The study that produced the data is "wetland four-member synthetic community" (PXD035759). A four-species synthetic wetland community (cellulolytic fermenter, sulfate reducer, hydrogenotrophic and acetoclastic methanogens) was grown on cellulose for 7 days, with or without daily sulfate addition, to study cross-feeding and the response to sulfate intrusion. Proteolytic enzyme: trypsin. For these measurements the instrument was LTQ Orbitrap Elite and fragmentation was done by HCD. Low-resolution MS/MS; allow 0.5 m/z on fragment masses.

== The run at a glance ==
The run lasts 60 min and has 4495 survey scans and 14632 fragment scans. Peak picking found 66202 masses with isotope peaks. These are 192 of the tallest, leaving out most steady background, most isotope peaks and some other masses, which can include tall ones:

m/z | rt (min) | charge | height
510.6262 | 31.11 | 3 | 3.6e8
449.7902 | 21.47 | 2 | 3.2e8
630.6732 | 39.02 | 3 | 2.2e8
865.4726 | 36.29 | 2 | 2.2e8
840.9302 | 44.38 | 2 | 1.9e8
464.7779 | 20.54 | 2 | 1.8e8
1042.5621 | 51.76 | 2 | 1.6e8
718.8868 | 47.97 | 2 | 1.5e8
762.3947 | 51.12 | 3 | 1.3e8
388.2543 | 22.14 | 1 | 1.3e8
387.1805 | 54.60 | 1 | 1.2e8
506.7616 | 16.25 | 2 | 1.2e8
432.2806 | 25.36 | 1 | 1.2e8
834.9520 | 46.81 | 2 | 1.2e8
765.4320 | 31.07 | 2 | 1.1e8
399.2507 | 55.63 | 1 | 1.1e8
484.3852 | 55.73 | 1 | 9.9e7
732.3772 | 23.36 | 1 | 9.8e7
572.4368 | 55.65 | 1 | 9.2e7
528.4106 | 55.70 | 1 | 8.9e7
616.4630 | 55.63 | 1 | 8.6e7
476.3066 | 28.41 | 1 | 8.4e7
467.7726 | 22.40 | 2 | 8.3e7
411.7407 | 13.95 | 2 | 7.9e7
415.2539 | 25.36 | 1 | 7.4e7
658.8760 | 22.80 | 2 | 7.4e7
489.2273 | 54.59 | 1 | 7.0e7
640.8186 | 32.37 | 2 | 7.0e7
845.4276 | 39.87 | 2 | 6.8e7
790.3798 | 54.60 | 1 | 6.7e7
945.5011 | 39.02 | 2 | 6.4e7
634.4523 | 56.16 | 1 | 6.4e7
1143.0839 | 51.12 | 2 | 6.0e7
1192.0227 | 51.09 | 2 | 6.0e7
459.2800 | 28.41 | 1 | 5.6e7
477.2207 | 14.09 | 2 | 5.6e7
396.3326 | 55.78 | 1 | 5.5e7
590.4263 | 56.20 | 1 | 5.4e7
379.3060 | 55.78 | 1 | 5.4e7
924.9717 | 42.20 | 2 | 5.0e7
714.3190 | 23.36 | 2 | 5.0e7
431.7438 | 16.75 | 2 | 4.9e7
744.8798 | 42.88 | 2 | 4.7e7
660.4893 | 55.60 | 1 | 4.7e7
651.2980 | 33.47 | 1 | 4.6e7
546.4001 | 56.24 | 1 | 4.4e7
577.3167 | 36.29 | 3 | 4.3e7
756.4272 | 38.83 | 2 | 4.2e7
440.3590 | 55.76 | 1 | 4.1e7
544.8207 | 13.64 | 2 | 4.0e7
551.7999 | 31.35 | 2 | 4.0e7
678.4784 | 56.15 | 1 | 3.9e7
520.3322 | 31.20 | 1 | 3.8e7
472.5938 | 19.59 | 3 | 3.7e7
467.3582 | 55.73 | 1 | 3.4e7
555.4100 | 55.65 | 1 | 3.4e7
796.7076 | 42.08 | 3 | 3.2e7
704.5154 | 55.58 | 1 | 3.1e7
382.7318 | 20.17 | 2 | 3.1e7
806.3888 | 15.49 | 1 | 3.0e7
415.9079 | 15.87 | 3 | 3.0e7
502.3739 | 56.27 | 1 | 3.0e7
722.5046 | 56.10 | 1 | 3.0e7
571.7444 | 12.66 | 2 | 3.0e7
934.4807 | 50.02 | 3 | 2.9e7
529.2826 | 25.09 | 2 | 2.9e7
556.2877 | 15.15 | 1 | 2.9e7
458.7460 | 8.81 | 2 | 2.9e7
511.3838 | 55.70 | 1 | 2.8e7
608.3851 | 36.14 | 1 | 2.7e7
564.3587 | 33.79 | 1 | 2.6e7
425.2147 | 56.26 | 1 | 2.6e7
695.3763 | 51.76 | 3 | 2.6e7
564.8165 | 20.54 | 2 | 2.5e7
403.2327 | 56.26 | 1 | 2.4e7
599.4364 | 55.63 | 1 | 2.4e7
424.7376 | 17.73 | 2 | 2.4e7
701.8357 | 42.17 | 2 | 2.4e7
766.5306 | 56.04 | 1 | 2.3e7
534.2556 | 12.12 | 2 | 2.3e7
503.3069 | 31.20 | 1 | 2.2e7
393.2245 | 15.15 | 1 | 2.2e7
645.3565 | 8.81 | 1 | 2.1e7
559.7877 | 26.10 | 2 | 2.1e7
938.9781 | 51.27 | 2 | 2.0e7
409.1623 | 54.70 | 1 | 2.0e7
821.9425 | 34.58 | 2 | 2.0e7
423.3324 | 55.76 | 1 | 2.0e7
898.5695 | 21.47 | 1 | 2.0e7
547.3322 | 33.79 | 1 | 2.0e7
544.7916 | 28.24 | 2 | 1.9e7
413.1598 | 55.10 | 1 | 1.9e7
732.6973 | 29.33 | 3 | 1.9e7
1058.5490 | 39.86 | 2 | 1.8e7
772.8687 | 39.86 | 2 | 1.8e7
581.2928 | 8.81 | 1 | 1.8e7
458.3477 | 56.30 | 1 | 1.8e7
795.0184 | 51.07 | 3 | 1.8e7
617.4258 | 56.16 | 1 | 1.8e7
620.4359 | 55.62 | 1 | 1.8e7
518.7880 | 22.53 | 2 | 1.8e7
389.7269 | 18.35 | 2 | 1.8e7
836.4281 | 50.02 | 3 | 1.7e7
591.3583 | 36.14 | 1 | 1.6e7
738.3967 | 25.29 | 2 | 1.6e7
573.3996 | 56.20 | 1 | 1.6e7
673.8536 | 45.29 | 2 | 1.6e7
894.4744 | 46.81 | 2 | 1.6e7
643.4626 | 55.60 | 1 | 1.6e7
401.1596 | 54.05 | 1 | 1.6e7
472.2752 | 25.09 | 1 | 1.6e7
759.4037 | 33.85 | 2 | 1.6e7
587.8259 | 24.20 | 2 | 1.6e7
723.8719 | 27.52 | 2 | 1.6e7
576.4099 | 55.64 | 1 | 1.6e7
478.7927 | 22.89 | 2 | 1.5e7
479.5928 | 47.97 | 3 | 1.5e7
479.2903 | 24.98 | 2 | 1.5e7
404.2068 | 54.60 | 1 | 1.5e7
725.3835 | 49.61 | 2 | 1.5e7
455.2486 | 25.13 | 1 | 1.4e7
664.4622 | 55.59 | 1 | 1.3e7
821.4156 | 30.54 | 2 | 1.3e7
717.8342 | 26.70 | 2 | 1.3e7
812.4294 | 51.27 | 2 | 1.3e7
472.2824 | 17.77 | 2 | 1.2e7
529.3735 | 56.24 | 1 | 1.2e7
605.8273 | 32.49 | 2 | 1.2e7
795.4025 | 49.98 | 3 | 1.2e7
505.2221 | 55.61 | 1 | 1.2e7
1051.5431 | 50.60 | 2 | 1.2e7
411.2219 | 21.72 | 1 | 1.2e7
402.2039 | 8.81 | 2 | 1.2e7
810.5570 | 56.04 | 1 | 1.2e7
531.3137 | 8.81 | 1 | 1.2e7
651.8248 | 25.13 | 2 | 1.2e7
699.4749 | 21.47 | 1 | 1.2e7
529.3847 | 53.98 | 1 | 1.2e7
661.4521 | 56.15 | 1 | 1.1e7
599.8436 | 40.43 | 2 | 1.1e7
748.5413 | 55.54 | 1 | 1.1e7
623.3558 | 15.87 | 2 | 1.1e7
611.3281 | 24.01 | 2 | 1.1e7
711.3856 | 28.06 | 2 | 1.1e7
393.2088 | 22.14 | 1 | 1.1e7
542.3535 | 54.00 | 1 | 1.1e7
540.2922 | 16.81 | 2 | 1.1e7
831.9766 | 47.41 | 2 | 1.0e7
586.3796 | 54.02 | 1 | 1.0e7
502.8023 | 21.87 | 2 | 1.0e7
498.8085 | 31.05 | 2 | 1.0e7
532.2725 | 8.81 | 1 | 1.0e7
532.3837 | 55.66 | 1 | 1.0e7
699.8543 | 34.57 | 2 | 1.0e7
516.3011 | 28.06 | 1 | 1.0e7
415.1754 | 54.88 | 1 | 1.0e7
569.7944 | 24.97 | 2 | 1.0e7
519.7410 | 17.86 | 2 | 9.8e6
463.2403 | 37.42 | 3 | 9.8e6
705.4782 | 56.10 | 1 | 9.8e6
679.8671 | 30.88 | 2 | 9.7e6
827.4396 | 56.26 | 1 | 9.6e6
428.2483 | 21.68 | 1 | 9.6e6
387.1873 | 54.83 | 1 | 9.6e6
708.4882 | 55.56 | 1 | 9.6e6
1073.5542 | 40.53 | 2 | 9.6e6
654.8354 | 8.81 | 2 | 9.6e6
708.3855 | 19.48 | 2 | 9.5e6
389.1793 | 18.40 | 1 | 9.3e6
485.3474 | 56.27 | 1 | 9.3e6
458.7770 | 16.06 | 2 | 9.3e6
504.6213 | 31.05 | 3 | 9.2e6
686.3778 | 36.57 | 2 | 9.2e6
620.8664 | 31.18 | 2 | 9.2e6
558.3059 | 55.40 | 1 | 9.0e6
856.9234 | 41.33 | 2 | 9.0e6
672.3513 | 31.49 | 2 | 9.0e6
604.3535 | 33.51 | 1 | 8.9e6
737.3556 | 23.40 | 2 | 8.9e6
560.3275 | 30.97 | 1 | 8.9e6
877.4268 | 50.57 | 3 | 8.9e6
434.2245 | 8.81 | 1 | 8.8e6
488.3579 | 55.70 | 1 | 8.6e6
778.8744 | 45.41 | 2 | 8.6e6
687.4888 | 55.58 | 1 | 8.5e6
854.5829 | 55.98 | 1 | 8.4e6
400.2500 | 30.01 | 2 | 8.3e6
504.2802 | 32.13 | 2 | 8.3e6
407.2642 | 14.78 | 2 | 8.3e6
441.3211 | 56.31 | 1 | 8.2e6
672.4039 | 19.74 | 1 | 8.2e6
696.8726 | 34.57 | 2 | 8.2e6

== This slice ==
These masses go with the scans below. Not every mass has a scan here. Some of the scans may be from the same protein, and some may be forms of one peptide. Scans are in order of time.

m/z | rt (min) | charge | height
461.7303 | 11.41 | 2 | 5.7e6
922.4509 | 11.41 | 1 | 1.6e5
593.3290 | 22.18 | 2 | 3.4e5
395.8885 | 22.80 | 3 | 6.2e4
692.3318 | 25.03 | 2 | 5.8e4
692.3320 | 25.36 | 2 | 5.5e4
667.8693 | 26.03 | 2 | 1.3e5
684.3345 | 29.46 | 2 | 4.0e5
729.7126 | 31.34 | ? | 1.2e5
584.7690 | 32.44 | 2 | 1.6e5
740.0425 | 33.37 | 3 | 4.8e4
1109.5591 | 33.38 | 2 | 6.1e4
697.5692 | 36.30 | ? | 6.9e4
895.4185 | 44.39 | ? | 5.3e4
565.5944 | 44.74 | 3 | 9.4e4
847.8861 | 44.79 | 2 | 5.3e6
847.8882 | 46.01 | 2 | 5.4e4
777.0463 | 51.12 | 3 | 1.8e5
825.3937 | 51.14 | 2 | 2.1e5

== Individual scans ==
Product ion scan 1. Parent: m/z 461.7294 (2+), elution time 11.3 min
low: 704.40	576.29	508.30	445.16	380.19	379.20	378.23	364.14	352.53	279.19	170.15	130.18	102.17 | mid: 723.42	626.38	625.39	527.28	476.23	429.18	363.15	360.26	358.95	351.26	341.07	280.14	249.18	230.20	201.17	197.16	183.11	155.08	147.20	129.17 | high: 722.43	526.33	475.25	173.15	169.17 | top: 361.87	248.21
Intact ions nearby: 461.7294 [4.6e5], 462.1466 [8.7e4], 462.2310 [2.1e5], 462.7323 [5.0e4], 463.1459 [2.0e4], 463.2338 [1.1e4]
Possible identities:
#1 EAPVYDTK (prob. 0.99)
Source protein: Putative solute-binding component of ABC transporter (Ccel_1987, B8I3J2)
Assigned peaks:
361.87,y6++
248.21,y2
526.33,y4
722.43,y6
173.15,a2
625.39,y5
363.15,y3
723.42,y6 isotope
183.11,b2-H2O
527.28,y4 isotope
280.14,b3-H2O
129.17,y1-H2O
147.20,y1
230.20,y2-H2O
626.38,y5 isotope
201.17,b2
102.17,a1
379.20,b4-H2O
508.30,y4-H2O
704.40,y6-H2O
364.14,y3 isotope

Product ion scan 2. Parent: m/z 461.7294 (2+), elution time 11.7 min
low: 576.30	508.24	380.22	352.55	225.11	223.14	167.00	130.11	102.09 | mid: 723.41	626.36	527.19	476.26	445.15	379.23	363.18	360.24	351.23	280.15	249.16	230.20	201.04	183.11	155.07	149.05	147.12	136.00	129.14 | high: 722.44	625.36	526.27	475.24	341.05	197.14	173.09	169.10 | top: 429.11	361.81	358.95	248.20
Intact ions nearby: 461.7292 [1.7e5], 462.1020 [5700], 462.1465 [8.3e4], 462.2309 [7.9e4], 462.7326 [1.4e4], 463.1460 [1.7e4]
The same precursor as scan 1 and at about the same time. The peaks in common include that scan's b2, y1, y2, y3, y4, y5, y6 and y6++.
Possible identities:
#1 EAPVYDTK (prob. 0.99)
Source protein: Putative solute-binding component of ABC transporter (Ccel_1987, B8I3J2)
Assigned peaks:
361.81,y6++
248.20,y2
526.27,y4
722.44,y6
173.09,a2
625.36,y5
363.18,y3
723.41,y6 isotope
183.11,b2-H2O
280.15,b3-H2O
129.14,y1-H2O
527.19,y4 isotope
147.12,y1
201.04,b2
136.00,imm. Y
230.20,y2-H2O
626.36,y5 isotope
379.23,b4-H2O
102.09,a1
508.24,y4-H2O

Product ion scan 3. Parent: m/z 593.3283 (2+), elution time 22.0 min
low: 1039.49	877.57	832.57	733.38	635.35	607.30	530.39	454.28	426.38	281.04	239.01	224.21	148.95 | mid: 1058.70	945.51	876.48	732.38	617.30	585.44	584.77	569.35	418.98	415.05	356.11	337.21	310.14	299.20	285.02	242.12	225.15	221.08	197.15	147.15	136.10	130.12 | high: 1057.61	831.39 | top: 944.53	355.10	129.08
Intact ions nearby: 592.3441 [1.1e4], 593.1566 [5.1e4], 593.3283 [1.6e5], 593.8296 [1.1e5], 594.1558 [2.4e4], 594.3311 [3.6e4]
Possible identities:
#1 KILVDSGYYK (prob. 0.99)
Source protein: Putative solute-binding component of ABC transporter (Ccel_1987, B8I3J2)
Assigned peaks:
355.10,b3
944.53,y8
129.08,y1-H2O
1057.61,y9
831.39,y7
945.51,y8 isotope
1058.70,y9 isotope
732.38,y6
617.30,y5
147.15,y1
242.12,b2
136.10,imm. Y
356.11,b3 isotope
310.14,y2
225.15,b2-NH3
569.35,b5
876.48,b8
337.21,b3-H2O
530.39,y4
733.38,y6 isotope
426.38,a4
832.57,y7 isotope
454.28,b4
224.21,b2-H2O

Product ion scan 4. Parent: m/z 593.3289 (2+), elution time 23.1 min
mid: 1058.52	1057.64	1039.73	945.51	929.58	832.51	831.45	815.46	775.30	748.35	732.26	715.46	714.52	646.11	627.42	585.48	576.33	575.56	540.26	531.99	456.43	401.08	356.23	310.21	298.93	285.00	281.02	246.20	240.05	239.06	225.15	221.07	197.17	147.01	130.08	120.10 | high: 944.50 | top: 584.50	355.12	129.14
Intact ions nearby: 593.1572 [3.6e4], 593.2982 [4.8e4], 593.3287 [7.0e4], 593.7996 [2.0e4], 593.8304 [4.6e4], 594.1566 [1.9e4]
The same precursor as scan 3. The peaks in common include scan 3's b3, y1, y2, y6, y7, y8 and y9.
Possible identities:
#1 KILVDSGYYK (prob. 0.99)
Source protein: Putative solute-binding component of ABC transporter (Ccel_1987, B8I3J2)
Assigned peaks:
355.12,b3
129.14,y1-H2O
584.50,precursor-H2O++
944.50,y8
1057.64,y9
831.45,y7
945.51,y8 isotope
147.01,y1
732.26,y6
1058.52,y9 isotope
832.51,y7 isotope
225.15,b2-NH3
356.23,b3 isotope
310.21,y2

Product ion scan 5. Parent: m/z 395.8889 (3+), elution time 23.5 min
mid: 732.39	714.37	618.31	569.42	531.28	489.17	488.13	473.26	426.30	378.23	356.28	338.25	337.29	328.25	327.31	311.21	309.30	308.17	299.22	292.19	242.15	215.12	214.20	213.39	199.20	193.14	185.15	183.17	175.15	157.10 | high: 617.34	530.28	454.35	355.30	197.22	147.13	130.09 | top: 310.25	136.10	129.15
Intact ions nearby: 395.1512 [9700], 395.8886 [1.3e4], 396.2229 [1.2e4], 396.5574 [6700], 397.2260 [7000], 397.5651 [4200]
The same neutral mass as scan 4, in a different charge state and at about the same time. Recurring here: that scan's b3, y1, y2 and y6.
Possible identities:
#1 KILVDSGYYK (prob. 0.99)
Source protein: Putative solute-binding component of ABC transporter (Ccel_1987, B8I3J2)
Assigned peaks:
136.10,imm. Y
310.25,y2
129.15,y1-H2O
355.30,b3
147.13,y1
530.28,y4
617.34,y5
454.35,b4
473.26,y3
337.29,b3-H2O
327.31,a3
569.42,b5
714.37,y6-H2O
242.15,b2
531.28,y4 isotope
732.39,y6
292.19,y2-H2O
356.28,b3 isotope
618.31,y5 isotope

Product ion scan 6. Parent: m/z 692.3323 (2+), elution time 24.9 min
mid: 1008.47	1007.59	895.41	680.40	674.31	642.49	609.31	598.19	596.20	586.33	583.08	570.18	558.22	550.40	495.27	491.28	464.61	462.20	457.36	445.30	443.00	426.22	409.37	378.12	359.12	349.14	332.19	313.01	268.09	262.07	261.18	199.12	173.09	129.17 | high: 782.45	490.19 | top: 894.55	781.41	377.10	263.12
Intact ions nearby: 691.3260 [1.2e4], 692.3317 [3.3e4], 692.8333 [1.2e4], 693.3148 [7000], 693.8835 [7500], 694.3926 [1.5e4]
Possible identities:
#1 M(ox)DNLITANYAGGK (prob. 0.99)
Source protein: Putative solute-binding component of ABC transporter (Ccel_1987, B8I3J2)
Assigned peaks:
781.41,y8
263.12,b2
894.55,y9
377.10,b3
490.19,b4
782.45,y8 isotope
609.31,y6
332.19,y4
680.40,y7
495.27,y5
378.12,b3 isotope
895.41,y9 isotope
462.20,a4
129.17,y1-H2O
349.14,a3
261.18,y3
359.12,b3-H2O
491.28,b4 isotope
1007.59,y10
586.33,b5-NH3

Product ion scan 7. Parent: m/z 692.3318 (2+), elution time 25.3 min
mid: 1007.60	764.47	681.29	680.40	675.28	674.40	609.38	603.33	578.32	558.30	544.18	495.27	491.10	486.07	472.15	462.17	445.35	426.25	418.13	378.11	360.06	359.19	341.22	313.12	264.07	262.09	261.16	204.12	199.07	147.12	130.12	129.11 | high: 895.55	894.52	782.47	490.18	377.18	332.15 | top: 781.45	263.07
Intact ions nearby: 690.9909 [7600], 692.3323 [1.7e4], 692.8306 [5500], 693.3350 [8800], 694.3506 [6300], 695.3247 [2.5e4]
Same precursor as scan 6 and at about the same time. Shared peaks include scan 6's y3, y4, y5, y6, y7, y8, y9 and y10.
Possible identities:
#1 M(ox)DNLITANYAGGK (prob. 0.99)
Source protein: Putative solute-binding component of ABC transporter (Ccel_1987, B8I3J2)
Assigned peaks:
781.45,y8
263.07,b2
377.18,b3
894.52,y9
490.18,b4
782.47,y8 isotope
332.15,y4
895.55,y9 isotope
1007.60,y10
495.27,y5
261.16,y3
609.38,y6
462.17,a4
680.40,y7
491.10,b4 isotope
359.19,b3-H2O
378.11,b3 isotope
130.12,y1-NH3
147.12,y1
472.15,b4-H2O
204.12,y2
603.33,b5
681.29,y7 isotope
129.11,y1-H2O

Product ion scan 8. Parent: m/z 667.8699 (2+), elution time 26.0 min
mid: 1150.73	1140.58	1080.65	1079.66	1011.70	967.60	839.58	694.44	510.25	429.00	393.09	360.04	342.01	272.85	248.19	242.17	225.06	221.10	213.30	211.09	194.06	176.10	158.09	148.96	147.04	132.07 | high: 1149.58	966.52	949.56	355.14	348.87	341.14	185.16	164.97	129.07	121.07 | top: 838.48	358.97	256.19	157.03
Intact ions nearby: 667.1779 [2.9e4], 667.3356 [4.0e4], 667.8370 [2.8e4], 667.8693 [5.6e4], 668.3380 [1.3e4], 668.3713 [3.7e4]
Possible identities:
#1 VGVIQGQYIETK (prob. 0.99)
Source protein: Putative solute-binding component of ABC transporter (Ccel_1987, B8I3J2)
Assigned peaks:
157.03,b2
256.19,b3
838.48,y7
966.52,y8
129.07,a2 or y1-H2O
147.04,y1
1079.66,y9
839.58,y7 isotope
967.60,y8 isotope
1080.65,y9 isotope
248.19,y2

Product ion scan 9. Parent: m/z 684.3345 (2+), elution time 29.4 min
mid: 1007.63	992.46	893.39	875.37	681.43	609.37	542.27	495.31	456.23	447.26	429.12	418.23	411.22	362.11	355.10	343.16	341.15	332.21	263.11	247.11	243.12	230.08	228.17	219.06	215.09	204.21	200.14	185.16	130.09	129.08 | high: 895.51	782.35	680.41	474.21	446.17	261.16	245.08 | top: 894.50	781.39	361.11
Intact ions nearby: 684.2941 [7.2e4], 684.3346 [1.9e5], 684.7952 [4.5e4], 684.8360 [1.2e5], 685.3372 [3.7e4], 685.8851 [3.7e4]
Compared with scan 7, this peptide measures about 15.99 Da lighter. Shared peaks include scan 7's y3, y4, y5, y6, y7, y8, y9 and y10. Shifted by that mass: that scan's b2 to 247.11, b3 to 361.11, b4 to 474.21.
Possible identities:
#1 MDNLITANYAGGK (prob. 0.99)
Source protein: Putative solute-binding component of ABC transporter (Ccel_1987, B8I3J2)
Assigned peaks:
781.39,y8
361.11,b3
894.50,y9
782.35,y8 isotope
446.17,a4
895.51,y9 isotope
474.21,b4
680.41,y7
261.16,y3
247.11,b2
332.21,y4
243.12,y3-H2O
343.16,b3-H2O
609.37,y6
495.31,y5
230.08,b2-NH3
129.08,y1-H2O
341.15,y7++
362.11,b3 isotope
219.06,a2
456.23,b4-H2O
204.21,y2
681.43,y7 isotope
1007.63,y10

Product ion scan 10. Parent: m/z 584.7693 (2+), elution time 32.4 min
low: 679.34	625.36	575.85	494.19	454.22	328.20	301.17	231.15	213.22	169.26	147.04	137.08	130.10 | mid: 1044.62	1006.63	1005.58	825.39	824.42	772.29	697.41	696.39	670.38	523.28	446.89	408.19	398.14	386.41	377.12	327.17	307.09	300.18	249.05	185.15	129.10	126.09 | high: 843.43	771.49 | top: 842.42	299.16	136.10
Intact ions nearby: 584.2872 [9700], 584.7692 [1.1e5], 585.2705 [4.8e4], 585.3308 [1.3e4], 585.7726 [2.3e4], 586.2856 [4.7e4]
Possible identities:
#1 YYATFDNFK (prob. 0.99)
Source protein: Putative solute-binding component of ABC transporter (Ccel_1987, B8I3J2)
Assigned peaks:
299.16,a2
842.42,y7
843.43,y7 isotope
771.49,y6
327.17,b2
1005.58,y8
670.38,y5
408.19,y3
824.42,y7-H2O
523.28,y4
386.41,y6++
772.29,y6 isotope
1006.63,y8 isotope
398.14,b3
129.10,y1-H2O
147.04,y1
575.85,precursor-H2O++

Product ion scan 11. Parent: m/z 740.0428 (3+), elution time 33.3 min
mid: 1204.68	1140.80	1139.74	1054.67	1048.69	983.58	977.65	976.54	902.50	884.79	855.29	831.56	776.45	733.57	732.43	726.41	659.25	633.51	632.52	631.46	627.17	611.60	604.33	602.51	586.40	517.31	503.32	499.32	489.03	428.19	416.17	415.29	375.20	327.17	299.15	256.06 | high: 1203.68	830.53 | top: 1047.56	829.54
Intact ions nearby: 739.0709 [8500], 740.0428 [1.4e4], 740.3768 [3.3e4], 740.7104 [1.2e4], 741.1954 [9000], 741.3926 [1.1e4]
Possible identities:
#1 GTDTAASGQLIGVAM(ox)PTQSLQR (prob. 0.99)
Source protein: Putative solute-binding component of ABC transporter (Ccel_1987, B8I3J2)
Assigned peaks:
829.54,y7
1047.56,y9
830.53,y7 isotope
1203.68,y11
415.29,y7++
1048.69,y9 isotope
1204.68,y11 isotope
428.19,b5-H2O
499.32,b11-H2O++ or b6-H2O
976.54,y8
631.46,y5
732.43,y6
375.20,b4
659.25,y12++
503.32,y4
902.50,b10
977.65,y8 isotope
489.03,y8++
586.40,b13++
517.31,b6
604.33,b7
1054.67,b12-H2O
602.51,y11++
256.06,b3-H2O

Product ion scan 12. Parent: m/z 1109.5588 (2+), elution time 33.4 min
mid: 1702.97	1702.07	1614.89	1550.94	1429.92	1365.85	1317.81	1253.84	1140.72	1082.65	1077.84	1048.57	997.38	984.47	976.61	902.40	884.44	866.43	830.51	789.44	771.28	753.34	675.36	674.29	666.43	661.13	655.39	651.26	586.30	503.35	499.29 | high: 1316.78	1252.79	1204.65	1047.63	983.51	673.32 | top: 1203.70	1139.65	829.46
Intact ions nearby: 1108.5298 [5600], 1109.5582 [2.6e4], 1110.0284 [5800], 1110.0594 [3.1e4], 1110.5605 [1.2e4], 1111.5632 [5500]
Same neutral mass as scan 11, at another charge and at about the same time. Recurring here: scan 11's b10, y4, y7, y8, y9 and y11.
Possible identities:
#1 GTDTAASGQLIGVAM(ox)PTQSLQR (prob. 0.90)
Source protein: Putative solute-binding component of ABC transporter (Ccel_1987, B8I3J2)
Assigned peaks:
1203.70,y11
829.46,y7
1047.63,y9
1204.65,y11 isotope
1316.78,y12
976.61,y8
902.40,b10
884.44,b10-H2O
830.51,y7 isotope
503.35,y4
1429.92,y13
1317.81,y12 isotope
499.29,b6-H2O
1048.57,y9 isotope
789.44,b9
1614.89,y15
586.30,b7-H2O
1702.07,y16
1702.97,y16 isotope

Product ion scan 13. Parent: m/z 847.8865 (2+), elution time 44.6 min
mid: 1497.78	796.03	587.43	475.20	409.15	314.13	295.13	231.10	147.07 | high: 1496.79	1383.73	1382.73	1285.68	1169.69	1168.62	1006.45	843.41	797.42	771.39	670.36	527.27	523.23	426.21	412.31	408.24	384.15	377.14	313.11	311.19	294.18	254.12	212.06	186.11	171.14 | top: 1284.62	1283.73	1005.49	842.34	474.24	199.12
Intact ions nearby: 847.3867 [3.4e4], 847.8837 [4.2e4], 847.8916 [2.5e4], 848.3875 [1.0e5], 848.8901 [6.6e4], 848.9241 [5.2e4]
Against scan 10, this peptide measures about 526.23 Da heavier. Shared peaks include that scan's y1, y3, y4, y5, y6, y7 and y8.
Possible identities:
#1 TPNVDYYATFDNFK (prob. 0.99)
Source protein: Putative solute-binding component of ABC transporter (Ccel_1987, B8I3J2)
Assigned peaks:
1005.49,y8
1283.73,y10
199.12,b2
842.34,y7
1284.62,y10 isotope
771.39,y6
412.31,b4
171.14,a2
1006.45,y8 isotope
527.27,b5
313.11,b3
523.23,y4
408.24,y3
670.36,y5
294.18,y2
1168.62,y9
1496.79,y12
1382.73,y11
797.42,y13++
147.07,y1
1497.78,y12 isotope

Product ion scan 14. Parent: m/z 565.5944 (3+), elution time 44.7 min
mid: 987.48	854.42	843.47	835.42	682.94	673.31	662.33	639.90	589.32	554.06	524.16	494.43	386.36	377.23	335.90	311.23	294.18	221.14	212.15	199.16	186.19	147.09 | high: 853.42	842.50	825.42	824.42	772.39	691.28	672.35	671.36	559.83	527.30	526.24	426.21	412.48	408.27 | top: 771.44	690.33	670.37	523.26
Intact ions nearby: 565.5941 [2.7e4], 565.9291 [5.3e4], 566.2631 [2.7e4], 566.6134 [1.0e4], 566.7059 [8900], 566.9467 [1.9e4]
Same neutral mass as scan 13, in a different charge state and at about the same time. Recurring here: scan 13's b2, y1, y2, y3, y4, y5, y6 and y7.
Possible identities:
#1 TPNVDYYATFDNFK (prob. 0.98)
Source protein: Putative solute-binding component of ABC transporter (Ccel_1987, B8I3J2)
Assigned peaks:
771.44,y6
670.37,y5
690.33,b6
523.26,y4
842.50,y7
772.39,y6 isotope
853.42,b7
671.36,y5 isotope
691.28,b6 isotope
408.27,y3
559.83,precursor-H2O+++
843.47,y7 isotope
524.16,y4 isotope
662.33,a6
854.42,b7 isotope
835.42,b7-H2O
294.18,y2
335.90,y5++
987.48,y8-H2O
386.36,y6++
494.43,y8-H2O++
147.09,y1
199.16,b2
682.94,y11-H2O++

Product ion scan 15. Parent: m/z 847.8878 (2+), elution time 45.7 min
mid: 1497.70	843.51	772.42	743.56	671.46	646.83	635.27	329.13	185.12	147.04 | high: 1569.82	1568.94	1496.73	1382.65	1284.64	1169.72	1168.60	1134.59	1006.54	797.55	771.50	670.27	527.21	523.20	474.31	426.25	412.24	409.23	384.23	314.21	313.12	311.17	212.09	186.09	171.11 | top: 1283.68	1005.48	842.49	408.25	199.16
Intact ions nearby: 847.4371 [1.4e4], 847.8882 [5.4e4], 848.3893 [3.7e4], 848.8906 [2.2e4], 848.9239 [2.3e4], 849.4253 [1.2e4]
Same neutral mass as scan 14, in a different charge state. Recurring here: that scan's b2, y1, y3, y4, y5, y6 and y7.
Possible identities:
#1 TPNVDYYATFDNFK (prob. 0.99)
Source protein: Putative solute-binding component of ABC transporter (Ccel_1987, B8I3J2)
Assigned peaks:
1283.68,y10
199.16,b2
1005.48,y8
842.49,y7
408.25,y3
1168.60,y9
771.50,y6
384.23,a4
523.20,y4
412.24,b4
1284.64,y10 isotope
1006.54,y8 isotope
313.12,b3
171.11,a2
797.55,y13++
670.27,y5
527.21,b5
1496.73,y12
1382.65,y11
1169.72,y9 isotope
843.51,y7 isotope
1497.70,y12 isotope
772.42,y6 isotope
147.04,y1

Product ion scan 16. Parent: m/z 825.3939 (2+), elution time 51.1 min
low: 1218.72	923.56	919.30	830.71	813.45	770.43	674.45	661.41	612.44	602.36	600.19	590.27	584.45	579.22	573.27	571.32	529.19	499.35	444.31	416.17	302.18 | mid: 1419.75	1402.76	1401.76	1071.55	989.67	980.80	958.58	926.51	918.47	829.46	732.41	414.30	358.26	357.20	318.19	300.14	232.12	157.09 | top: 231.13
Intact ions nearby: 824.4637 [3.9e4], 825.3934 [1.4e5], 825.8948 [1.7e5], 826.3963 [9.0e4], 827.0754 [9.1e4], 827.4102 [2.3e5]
Possible identities:
#1 DGKGPFNIELFGGSPD (prob. 0.99)
Source protein: Putative solute-binding component of ABC transporter (Ccel_1987, B8I3J2)
Assigned peaks:
231.13,y2
1419.75,b14
318.19,y3
958.58,b9
1401.76,b14-H2O
1071.55,b10
300.14,y3-H2O
829.46,b8
414.30,y5-H2O
357.20,y4-H2O
602.36,b6
579.22,y6
584.45,b6-H2O
1218.72,b11
674.45,y7-H2O

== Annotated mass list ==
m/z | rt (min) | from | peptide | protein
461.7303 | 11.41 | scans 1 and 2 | EAPVYDTK | Putative solute-binding component of ABC transporter (B8I3J2)
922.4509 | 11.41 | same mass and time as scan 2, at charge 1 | EAPVYDTK | Putative solute-binding component of ABC transporter (B8I3J2)
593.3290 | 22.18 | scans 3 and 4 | KILVDSGYYK | Putative solute-binding component of ABC transporter (B8I3J2)
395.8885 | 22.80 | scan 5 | KILVDSGYYK | Putative solute-binding component of ABC transporter (B8I3J2)
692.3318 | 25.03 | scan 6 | M(ox)DNLITANYAGGK | Putative solute-binding component of ABC transporter (B8I3J2)
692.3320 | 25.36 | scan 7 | M(ox)DNLITANYAGGK | Putative solute-binding component of ABC transporter (B8I3J2)
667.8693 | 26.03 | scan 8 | VGVIQGQYIETK | Putative solute-binding component of ABC transporter (B8I3J2)
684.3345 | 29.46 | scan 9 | MDNLITANYAGGK | Putative solute-binding component of ABC transporter (B8I3J2)
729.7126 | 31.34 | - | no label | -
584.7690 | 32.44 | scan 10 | YYATFDNFK | Putative solute-binding component of ABC transporter (B8I3J2)
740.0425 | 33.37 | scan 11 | GTDTAASGQLIGVAM(ox)PTQSLQR | Putative solute-binding component of ABC transporter (B8I3J2)
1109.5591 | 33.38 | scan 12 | GTDTAASGQLIGVAM(ox)PTQSLQR | Putative solute-binding component of ABC transporter (B8I3J2)
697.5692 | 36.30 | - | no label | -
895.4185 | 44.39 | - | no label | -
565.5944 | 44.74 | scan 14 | TPNVDYYATFDNFK | Putative solute-binding component of ABC transporter (B8I3J2)
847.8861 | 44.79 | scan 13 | TPNVDYYATFDNFK | Putative solute-binding component of ABC transporter (B8I3J2)
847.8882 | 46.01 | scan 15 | TPNVDYYATFDNFK | Putative solute-binding component of ABC transporter (B8I3J2)
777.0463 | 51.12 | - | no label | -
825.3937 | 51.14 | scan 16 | DGKGPFNIELFGGSPD | Putative solute-binding component of ABC transporter (B8I3J2)

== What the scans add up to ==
- Scans 1, 2, 3, 4, 5, 6, 7, 8, 9, 10, 11, 12, 13, 14, 15 and 16: 8 peptides of Putative solute-binding component of ABC transporter (Ccel_1987, B8I3J2). These scans cover residues 43-64, 144-169, 174-189, 239-251, 331-338 and 364-373 of its 378 residues.